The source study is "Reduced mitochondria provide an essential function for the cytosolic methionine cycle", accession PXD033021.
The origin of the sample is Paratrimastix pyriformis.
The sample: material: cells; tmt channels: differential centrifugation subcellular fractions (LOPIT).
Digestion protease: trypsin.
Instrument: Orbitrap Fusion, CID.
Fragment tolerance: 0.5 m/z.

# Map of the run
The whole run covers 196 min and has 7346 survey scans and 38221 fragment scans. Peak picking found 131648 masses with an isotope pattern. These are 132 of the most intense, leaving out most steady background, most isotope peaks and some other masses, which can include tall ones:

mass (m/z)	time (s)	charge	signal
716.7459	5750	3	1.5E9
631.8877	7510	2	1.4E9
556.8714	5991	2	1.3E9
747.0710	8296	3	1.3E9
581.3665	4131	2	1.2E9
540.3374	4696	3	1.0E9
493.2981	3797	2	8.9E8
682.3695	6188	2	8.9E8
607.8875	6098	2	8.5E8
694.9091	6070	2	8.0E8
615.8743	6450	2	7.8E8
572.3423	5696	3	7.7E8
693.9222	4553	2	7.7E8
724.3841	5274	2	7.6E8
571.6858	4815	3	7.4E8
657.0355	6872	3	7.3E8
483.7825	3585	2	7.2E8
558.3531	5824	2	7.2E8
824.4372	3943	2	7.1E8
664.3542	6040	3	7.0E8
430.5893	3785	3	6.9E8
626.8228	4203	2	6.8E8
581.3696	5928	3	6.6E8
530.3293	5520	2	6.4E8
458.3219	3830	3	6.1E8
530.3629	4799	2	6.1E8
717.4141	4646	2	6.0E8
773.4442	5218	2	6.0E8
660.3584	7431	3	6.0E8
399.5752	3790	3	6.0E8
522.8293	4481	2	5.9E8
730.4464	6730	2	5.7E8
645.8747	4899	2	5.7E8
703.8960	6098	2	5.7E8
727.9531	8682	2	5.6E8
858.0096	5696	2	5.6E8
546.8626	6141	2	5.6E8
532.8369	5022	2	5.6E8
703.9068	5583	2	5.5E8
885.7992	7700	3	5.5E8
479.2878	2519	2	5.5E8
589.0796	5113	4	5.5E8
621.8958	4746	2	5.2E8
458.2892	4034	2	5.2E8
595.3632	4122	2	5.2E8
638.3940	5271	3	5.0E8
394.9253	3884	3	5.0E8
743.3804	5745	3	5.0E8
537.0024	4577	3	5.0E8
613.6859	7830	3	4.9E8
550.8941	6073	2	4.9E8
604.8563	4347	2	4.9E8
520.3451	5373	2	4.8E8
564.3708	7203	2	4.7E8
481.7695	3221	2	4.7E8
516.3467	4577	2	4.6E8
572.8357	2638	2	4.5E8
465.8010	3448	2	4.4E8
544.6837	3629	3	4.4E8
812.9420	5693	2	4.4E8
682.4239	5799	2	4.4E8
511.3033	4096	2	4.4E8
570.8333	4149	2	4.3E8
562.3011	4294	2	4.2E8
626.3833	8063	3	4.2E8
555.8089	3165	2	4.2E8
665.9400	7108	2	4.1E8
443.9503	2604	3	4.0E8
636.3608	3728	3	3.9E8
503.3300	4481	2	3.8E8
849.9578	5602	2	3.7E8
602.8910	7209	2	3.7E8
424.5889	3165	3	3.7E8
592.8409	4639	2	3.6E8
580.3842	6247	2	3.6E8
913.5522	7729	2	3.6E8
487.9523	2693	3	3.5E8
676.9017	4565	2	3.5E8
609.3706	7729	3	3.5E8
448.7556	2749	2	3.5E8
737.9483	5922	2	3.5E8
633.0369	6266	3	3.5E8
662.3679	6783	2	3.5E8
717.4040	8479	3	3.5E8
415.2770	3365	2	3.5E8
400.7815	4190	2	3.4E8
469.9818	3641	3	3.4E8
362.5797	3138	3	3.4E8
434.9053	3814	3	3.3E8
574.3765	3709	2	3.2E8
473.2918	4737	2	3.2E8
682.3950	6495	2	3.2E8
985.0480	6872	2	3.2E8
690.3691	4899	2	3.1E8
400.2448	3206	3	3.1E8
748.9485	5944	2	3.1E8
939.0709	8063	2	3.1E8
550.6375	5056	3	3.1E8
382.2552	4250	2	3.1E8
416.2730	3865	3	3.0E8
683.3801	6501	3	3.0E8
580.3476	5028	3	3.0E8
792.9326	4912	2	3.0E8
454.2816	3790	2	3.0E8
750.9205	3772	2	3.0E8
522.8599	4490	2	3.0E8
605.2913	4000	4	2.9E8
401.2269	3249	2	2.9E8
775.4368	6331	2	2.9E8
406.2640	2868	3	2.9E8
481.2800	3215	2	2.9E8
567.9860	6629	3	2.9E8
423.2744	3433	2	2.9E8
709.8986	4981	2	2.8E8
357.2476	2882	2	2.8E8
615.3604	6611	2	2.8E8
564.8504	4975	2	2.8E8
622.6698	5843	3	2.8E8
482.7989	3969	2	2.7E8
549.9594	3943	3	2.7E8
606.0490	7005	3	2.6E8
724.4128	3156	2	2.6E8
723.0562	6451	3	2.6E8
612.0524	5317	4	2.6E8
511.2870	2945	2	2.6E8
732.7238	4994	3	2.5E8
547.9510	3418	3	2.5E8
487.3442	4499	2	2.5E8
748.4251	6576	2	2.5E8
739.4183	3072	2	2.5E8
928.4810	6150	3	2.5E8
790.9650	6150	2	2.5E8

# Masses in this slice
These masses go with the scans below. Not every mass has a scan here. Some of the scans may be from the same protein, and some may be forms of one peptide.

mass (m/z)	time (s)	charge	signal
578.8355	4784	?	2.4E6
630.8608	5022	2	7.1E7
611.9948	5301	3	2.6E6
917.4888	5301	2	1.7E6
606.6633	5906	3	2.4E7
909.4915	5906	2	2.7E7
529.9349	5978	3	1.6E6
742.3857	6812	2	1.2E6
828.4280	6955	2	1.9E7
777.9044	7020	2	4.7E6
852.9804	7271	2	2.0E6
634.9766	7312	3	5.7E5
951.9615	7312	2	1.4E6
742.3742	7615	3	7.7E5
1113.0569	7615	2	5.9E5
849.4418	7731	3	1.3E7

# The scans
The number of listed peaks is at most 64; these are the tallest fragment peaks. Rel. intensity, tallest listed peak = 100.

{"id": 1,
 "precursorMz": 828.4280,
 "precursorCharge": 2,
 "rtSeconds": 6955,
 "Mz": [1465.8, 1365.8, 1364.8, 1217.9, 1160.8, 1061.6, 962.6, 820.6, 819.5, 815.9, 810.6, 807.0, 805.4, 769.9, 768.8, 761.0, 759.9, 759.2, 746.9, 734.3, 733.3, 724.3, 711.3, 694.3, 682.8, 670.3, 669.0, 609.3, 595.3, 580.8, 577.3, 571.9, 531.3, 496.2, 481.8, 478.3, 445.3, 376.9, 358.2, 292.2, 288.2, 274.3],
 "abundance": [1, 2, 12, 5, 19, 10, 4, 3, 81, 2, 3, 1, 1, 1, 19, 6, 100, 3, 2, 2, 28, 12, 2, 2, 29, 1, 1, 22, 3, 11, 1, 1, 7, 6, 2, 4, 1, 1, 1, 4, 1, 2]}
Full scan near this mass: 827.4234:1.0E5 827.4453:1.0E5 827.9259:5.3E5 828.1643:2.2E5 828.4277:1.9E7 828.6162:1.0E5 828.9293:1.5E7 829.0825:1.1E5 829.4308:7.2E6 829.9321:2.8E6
Peak annotations:
819.5  precursor-H2O^2
1160.8  b8
1364.8  b10
1061.6  b7
496.2  y5
1217.9  b9
962.6  b6
478.3  y5-H2O
292.2  y3
595.3  y6
1365.8  b10+i
1465.8  b11
Proposed peptides:
1. (tmt)-QSPQYEVVGFTAT: 99%
From: Cobalamin synthesis protein P47K (PAPYR_6463, A0ABQ8UME8)

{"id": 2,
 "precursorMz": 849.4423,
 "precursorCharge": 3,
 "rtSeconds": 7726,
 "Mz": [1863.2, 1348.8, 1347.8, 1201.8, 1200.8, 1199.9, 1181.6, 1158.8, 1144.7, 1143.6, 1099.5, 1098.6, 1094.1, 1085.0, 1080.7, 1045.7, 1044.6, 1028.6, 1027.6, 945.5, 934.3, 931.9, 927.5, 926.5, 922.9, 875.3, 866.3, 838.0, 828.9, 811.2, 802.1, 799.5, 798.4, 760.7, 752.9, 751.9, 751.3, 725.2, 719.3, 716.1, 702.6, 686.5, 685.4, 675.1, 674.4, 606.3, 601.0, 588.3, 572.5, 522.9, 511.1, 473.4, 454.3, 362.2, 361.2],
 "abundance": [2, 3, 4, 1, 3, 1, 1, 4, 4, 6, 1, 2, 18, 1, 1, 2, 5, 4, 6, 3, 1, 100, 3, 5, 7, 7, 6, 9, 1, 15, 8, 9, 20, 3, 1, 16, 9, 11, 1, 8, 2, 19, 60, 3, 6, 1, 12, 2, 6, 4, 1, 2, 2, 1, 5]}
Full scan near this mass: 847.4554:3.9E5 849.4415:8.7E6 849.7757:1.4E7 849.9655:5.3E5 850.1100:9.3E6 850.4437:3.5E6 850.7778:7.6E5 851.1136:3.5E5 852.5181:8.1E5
Peak annotations:
931.9  b15^2
685.4  y6
798.4  y7 or b5-H2O
686.5  y6+i
751.9  y14^2
811.2  b13^2
725.2  b11^2
716.1  b11-H2O^2
1027.6  y9
572.5  b8^2
1143.6  b8
361.2  y3
1044.6  b7
926.5  y8
1028.6  y9+i
1347.8  b10
522.9  b7^2
1144.7  b8+i
1348.8  b10+i
945.5  b6
1200.8  b9
760.7  b12^2
1045.7  b7+i
1098.6  y10
1201.8  b9+i
1099.5  y10+i
362.2  y3+i
Proposed peptides:
1. (tmt)-Q(-nh3)SPQYEVVGFTATQIPNIEGR: 35%
2. (tmt)-QSPQ(-nh3)YEVVGFTATQIPNIEGR: 35%
Too few site-determining ions to place the modification firmly.
From: Cobalamin synthesis protein P47K (PAPYR_6463, A0ABQ8UME8), if the peptide is right

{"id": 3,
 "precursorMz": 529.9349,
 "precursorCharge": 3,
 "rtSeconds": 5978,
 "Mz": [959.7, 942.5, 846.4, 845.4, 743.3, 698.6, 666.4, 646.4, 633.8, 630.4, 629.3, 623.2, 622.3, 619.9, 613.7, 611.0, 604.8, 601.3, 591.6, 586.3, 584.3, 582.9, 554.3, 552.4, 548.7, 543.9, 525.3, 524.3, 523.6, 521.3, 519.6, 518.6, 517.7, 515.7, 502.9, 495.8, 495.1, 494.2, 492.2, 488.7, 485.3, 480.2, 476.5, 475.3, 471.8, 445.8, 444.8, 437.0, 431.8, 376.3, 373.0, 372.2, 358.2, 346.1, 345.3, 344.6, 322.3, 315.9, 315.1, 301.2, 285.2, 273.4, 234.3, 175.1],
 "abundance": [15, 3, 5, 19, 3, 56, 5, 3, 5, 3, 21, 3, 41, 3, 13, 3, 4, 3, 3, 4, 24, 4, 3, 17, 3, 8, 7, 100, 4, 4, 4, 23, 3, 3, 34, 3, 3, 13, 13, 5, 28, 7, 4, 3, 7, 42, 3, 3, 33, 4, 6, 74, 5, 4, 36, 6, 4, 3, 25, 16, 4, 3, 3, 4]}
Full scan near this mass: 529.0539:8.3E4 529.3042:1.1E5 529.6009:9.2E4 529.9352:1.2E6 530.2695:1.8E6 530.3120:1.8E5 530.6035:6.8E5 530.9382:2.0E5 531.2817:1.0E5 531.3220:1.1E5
Peak annotations:
524.3  precursor-H2O^3
372.2  b4^2
698.6  y5 or b9-H2O^2
445.8  b5^2
622.3  y9^2
345.3  b1
502.9  b6^2
485.3  y3
315.1  b3^2
584.3  y4
629.3  b3
845.4  y6
552.4  b7^2
959.7  y7
492.2  b2
494.2  b6-H2O^2 or b6-NH3^2
846.4  y6+i
175.1  y1
322.3  y2
630.4  b3+i
Proposed peptides:
1. (tmt)-DFHNFNVYFR: 99%
From: Cobalamin synthesis protein P47K (PAPYR_6463, A0ABQ8UME8)

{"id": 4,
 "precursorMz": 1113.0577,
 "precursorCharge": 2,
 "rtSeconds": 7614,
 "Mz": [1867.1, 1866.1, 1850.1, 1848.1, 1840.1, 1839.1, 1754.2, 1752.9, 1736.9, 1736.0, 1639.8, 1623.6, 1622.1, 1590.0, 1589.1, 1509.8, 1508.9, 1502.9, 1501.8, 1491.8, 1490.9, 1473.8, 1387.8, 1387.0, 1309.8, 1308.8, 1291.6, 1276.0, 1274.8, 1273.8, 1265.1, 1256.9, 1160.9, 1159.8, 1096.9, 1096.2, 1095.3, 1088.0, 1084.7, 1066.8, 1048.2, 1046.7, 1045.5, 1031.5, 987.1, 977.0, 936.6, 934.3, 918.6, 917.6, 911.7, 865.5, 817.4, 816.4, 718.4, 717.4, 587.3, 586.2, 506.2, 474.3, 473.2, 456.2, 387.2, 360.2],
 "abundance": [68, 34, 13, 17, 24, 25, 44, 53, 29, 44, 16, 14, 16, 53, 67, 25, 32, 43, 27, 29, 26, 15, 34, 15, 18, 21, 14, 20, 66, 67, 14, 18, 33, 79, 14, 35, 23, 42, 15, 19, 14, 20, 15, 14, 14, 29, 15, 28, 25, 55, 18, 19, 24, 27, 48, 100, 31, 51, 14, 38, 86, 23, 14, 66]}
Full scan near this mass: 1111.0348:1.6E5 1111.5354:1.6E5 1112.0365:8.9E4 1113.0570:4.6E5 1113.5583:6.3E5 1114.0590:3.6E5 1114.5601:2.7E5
Peak annotations:
717.4  y6
473.2  y4
1159.8  y10
1589.1  y14
1273.8  y11
360.2  y3
1274.8  y11+i
917.6  y8
1590.0  y14+i
1752.9  b15
586.2  y5
718.4  y6+i
1866.1  b16
1160.9  y10+i
1508.9  b13
1491.8  b13-NH3
977.0  y17^2
816.4  y7
1501.8  y13
918.6  y8+i
1509.8  b13+i
1839.1  y16
1840.1  y16+i
456.2  b4-H2O or y4-NH3
1308.8  b11
1066.8  b9
1309.8  b11+i
1639.8  b14
1387.0  y12
1045.5  y9
387.2  b3
1291.6  b11-NH3
Proposed peptides:
1. C(cam)ILSYSDLNNQTVMIIANR: 99%
From: Cobalamin synthesis protein P47K (PAPYR_6463, A0ABQ8UME8)

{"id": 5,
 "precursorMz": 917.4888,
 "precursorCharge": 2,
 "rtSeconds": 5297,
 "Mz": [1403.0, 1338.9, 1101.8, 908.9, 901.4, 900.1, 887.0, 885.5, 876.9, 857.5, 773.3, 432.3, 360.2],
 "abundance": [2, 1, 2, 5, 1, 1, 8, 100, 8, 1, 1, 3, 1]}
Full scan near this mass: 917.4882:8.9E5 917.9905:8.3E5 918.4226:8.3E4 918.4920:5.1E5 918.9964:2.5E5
Peak annotations:
432.3  b2
901.4  b6
360.2  y3
Proposed peptides:
1. (tmt)-SDLNNQTVM(ox)IIANR: 90%
From: Cobalamin synthesis protein P47K (PAPYR_6463, A0ABQ8UME8)

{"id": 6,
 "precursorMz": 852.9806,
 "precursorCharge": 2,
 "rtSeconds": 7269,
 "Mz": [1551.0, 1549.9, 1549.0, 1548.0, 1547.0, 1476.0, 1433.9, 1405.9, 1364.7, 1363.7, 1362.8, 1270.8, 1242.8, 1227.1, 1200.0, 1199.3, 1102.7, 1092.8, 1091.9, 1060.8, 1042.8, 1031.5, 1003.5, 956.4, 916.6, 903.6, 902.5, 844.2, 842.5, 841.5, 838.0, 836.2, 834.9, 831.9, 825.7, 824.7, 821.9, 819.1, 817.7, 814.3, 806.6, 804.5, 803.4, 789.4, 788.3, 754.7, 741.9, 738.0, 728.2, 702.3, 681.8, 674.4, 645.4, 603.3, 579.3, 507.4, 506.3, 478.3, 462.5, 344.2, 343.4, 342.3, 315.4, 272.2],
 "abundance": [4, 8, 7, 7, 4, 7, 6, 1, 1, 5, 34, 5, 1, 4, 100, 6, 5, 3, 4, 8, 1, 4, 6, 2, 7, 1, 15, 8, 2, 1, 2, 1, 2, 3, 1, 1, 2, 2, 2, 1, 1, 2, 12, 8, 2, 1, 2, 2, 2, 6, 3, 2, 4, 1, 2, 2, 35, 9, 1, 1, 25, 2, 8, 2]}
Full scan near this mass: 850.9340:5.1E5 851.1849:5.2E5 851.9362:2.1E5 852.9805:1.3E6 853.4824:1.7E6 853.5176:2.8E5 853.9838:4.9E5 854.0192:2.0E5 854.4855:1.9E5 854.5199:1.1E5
Peak annotations:
1200.0  y11
506.3  b2
1362.8  y12
343.4  b1
902.5  y8
803.4  b5
478.3  a2
315.4  a1
789.4  y7
1060.8  b8
844.2  precursor-H2O^2
916.6  b6
1433.9  b11
1003.5  b7
702.3  y6
1102.7  y10
1363.7  y12+i
1270.8  b10
1031.5  y9
645.4  y5
272.2  y2
507.4  b2+i
674.4  b4
804.5  b5+i
903.6  y8+i
Proposed peptides:
1. (tmt)-LYPAELSGPLYPR: 99%
From: Cobalamin synthesis protein P47K (PAPYR_6463, A0ABQ8UME8)

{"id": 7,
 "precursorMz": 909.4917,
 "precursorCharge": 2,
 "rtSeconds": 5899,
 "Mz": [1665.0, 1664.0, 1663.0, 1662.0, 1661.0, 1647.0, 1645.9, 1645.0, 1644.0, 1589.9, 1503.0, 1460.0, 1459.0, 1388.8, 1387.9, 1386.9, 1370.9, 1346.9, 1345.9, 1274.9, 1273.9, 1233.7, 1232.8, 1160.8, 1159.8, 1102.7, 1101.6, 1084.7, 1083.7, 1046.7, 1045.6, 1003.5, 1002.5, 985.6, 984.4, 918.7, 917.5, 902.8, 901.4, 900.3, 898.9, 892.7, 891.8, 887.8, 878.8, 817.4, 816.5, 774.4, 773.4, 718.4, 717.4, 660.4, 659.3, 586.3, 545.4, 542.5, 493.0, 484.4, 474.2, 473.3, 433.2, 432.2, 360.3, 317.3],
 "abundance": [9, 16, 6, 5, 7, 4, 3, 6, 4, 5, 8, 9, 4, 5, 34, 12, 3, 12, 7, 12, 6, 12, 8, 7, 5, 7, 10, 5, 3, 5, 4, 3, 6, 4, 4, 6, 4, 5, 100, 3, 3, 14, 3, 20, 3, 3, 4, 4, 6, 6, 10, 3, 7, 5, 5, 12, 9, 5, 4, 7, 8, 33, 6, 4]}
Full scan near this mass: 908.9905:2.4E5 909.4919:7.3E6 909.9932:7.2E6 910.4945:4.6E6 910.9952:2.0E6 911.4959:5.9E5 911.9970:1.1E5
Against scan 5, this peptide measures about 15.99 Da lighter. Shared peaks include scan 5's b2, b6 and y3.
Peak annotations:
901.4  b6
432.2  b2
1386.9  y12
717.4  y6
1101.6  b8
1232.8  b9
433.2  b2+i
1102.7  b8+i
473.3  y4
659.3  b4
360.3  y3
1002.5  b7
773.4  b5
718.4  y6+i
1159.8  y10
586.3  y5
545.4  b3
1084.7  b8-NH3
1045.6  y9
317.3  b1
917.5  y8
816.5  y7
1644.0  b13
660.4  b4+i
1083.7  b8-H2O
1003.5  b7+i
Proposed peptides:
1. (tmt)-SDLNNQTVMIIANR: 99%
From: Cobalamin synthesis protein P47K (PAPYR_6463, A0ABQ8UME8)

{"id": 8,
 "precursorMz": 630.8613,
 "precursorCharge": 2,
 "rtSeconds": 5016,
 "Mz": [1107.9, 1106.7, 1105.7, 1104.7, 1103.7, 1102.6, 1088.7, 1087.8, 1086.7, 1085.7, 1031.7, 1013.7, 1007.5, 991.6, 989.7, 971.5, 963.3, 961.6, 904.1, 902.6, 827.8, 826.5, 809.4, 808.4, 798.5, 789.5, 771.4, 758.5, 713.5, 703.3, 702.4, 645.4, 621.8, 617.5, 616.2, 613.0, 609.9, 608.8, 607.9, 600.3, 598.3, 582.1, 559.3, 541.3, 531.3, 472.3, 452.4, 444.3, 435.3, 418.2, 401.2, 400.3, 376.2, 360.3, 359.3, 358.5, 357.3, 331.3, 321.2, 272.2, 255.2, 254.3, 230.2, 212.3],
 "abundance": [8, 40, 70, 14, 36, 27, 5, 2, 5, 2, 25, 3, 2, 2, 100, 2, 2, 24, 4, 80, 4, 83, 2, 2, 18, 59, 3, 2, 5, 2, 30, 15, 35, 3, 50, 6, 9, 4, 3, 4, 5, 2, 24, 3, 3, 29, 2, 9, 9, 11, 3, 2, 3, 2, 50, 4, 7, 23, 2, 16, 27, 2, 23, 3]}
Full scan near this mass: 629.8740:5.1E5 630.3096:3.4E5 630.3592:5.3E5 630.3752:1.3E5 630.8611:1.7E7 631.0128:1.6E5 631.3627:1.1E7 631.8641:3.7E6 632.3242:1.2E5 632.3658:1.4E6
Compared with scan 6, the neutral mass is about 444.24 Da lighter. Shared peaks include that scan's y2, y5, y6, y7 and y8. Shifted by that mass: that scan's b5 to 359.3 (b1 here), b6 to 472.3 (b2 here), b7 to 559.3 (b3 here), b10 to 826.5 (b6 here), b11 to 989.7 (b7 here).
Peak annotations:
989.7  b7
826.5  b6
902.6  y8
789.5  y7
359.3  b1
621.8  precursor-H2O^2
702.4  y6
472.3  b2
255.2  y2-NH3
559.3  b3
961.6  a7
331.3  a1
798.5  a6
272.2  y2
645.4  y5
418.2  y3-NH3
435.3  y3
444.3  a2
598.3  b4-H2O
1086.7  b8
713.5  b5
541.3  b3-H2O
771.4  y7-H2O
971.5  b7-H2O
703.3  y6+i
1087.8  b8+i
360.3  b1+i
Proposed peptides:
1. (tmt)-ELSGPLYPR: 99%
From: Cobalamin synthesis protein P47K (PAPYR_6463, A0ABQ8UME8)

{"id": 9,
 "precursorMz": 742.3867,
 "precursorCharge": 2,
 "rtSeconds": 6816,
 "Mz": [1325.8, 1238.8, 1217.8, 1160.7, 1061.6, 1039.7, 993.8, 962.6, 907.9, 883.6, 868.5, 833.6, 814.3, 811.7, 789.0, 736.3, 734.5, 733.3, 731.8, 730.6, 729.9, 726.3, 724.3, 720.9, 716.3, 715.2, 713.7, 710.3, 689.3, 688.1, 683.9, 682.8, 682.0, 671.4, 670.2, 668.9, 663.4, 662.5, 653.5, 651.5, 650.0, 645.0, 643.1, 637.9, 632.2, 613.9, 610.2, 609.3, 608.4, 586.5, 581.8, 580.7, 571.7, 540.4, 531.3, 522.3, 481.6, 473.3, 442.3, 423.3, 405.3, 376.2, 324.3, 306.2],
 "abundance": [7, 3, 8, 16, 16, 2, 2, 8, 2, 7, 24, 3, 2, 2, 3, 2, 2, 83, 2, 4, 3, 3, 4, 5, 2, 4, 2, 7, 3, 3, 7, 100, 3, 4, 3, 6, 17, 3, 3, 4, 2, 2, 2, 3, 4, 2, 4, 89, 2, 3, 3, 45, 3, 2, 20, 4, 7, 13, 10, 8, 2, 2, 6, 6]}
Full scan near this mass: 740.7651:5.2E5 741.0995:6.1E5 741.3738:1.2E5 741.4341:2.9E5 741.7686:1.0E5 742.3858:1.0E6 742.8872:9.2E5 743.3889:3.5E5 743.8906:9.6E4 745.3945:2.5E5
Compared with scan 1, the neutral mass is about 172.08 Da lighter. The peaks in common include that scan's b6, b7, b8 and b9. Moved by the same mass: that scan's y5 to 324.3 (y3 here), y6 to 423.3 (y4 here).
Peak annotations:
733.3  precursor-H2O^2
1061.6  b7
1160.7  b8
962.6  b6
423.3  y4
1217.8  b9
306.2  y3-H2O
324.3  y3
651.5  y6
522.3  y5
653.5  b4-NH3
833.6  b5
Proposed peptides:
1. (tmt)-QSPQYEVVGFT: 99%
From: Cobalamin synthesis protein P47K (PAPYR_6463, A0ABQ8UME8)

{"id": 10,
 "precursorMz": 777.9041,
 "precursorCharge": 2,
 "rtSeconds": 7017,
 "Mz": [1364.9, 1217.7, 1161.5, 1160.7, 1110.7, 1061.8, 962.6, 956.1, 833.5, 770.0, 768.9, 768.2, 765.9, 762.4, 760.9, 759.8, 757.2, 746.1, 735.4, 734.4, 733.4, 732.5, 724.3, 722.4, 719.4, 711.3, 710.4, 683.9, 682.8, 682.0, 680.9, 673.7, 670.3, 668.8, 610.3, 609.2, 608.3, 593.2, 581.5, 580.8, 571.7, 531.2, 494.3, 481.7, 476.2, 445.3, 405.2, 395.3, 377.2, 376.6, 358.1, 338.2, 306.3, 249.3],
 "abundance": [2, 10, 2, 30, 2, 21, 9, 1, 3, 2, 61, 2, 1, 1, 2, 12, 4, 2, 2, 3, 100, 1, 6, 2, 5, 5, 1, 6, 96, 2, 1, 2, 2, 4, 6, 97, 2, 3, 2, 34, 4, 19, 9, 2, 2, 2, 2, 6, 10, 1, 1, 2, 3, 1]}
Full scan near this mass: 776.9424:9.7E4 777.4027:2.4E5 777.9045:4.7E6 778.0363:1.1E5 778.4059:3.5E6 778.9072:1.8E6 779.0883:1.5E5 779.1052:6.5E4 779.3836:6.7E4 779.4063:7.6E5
Compared with scan 9, this peptide measures about 71.03 Da heavier. Recurring here: that scan's b5, b6, b7, b8 and b9. Shifted by that mass: that scan's y3 to 395.3 (y4 here), y4 to 494.3 (y5 here), y5 to 593.2 (y6 here), y6 to 722.4 (y7 here).
Peak annotations:
768.9  precursor-H2O^2
1160.7  b8
1061.8  b7
1217.7  b9
377.2  y4-H2O
962.6  b6
494.3  y5
395.3  y4
593.2  y6
833.5  b5
722.4  y7
338.2  y3
1161.5  b8+i
445.3  b2
1364.9  b10
Proposed peptides:
1. (tmt)-QSPQYEVVGFTA: 99%
From: Cobalamin synthesis protein P47K (PAPYR_6463, A0ABQ8UME8)

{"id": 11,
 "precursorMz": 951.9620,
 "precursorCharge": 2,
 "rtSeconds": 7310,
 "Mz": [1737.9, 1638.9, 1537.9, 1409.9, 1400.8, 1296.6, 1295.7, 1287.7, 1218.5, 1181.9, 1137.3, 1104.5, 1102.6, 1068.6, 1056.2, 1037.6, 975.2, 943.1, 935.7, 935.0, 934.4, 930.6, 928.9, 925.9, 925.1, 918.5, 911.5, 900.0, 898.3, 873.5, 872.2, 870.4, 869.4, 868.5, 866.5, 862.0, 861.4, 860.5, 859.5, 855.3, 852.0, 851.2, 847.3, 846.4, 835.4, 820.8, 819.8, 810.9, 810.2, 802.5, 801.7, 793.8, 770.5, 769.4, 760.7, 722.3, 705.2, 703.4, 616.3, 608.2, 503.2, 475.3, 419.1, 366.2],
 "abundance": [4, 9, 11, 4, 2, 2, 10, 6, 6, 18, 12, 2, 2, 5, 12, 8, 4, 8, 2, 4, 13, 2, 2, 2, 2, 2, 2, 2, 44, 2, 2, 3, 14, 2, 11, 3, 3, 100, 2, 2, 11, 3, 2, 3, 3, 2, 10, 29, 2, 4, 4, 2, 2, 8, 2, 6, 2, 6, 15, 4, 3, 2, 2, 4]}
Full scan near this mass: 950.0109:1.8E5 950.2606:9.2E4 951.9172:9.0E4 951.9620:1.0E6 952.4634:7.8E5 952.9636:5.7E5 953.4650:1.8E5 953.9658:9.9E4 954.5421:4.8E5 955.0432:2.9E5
Peak annotations:
1181.9  b8
616.3  b3
866.5  b5
1537.9  b11
1295.7  b9
1638.9  b12
1037.6  y9
943.1  precursor-H2O^2
1287.7  y11
703.4  b4
722.3  y6
1068.6  b7
1737.9  b13
1409.9  b10
366.2  y3
608.2  y5
503.2  b2
835.4  y7
705.2  y6-NH3
1296.6  b9+i
Proposed peptides:
1. (tmt)-C(cam)ILSYSDLNNQTVM(ox): 99%
From: Cobalamin synthesis protein P47K (PAPYR_6463, A0ABQ8UME8)

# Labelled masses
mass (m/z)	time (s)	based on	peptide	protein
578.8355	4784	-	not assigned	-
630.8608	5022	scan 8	(tmt)-ELSGPLYPR	Cobalamin synthesis protein P47K (A0ABQ8UME8)
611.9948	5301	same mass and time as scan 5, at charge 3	(tmt)-SDLNNQTVM(ox)IIANR	Cobalamin synthesis protein P47K (A0ABQ8UME8)
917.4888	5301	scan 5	(tmt)-SDLNNQTVM(ox)IIANR	Cobalamin synthesis protein P47K (A0ABQ8UME8)
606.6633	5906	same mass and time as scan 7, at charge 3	(tmt)-SDLNNQTVMIIANR	Cobalamin synthesis protein P47K (A0ABQ8UME8)
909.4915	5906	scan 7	(tmt)-SDLNNQTVMIIANR	Cobalamin synthesis protein P47K (A0ABQ8UME8)
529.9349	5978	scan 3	(tmt)-DFHNFNVYFR	Cobalamin synthesis protein P47K (A0ABQ8UME8)
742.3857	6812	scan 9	(tmt)-QSPQYEVVGFT	Cobalamin synthesis protein P47K (A0ABQ8UME8)
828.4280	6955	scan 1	(tmt)-QSPQYEVVGFTAT	Cobalamin synthesis protein P47K (A0ABQ8UME8)
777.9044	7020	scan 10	(tmt)-QSPQYEVVGFTA	Cobalamin synthesis protein P47K (A0ABQ8UME8)
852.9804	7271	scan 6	(tmt)-LYPAELSGPLYPR	Cobalamin synthesis protein P47K (A0ABQ8UME8)
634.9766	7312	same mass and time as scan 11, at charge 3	(tmt)-C(cam)ILSYSDLNNQTVM(ox)	Cobalamin synthesis protein P47K (A0ABQ8UME8)
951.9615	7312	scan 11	(tmt)-C(cam)ILSYSDLNNQTVM(ox)	Cobalamin synthesis protein P47K (A0ABQ8UME8)
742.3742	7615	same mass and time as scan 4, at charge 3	C(cam)ILSYSDLNNQTVMIIANR	Cobalamin synthesis protein P47K (A0ABQ8UME8)
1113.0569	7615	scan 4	C(cam)ILSYSDLNNQTVMIIANR	Cobalamin synthesis protein P47K (A0ABQ8UME8)
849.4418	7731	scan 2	(tmt)-Q(-nh3)SPQYEVVGFTATQIPNIEGR (only a guess)	Cobalamin synthesis protein P47K (A0ABQ8UME8), if the peptide is right

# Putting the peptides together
- Scans 1, 3, 4, 5, 6, 7, 8, 9, 10 and 11: 9 peptides of Cobalamin synthesis protein P47K (PAPYR_6463, A0ABQ8UME8). These scans cover residues 576-598, 607-619 and 641-659 of its 1007 residues. Scan 2 may belong here too.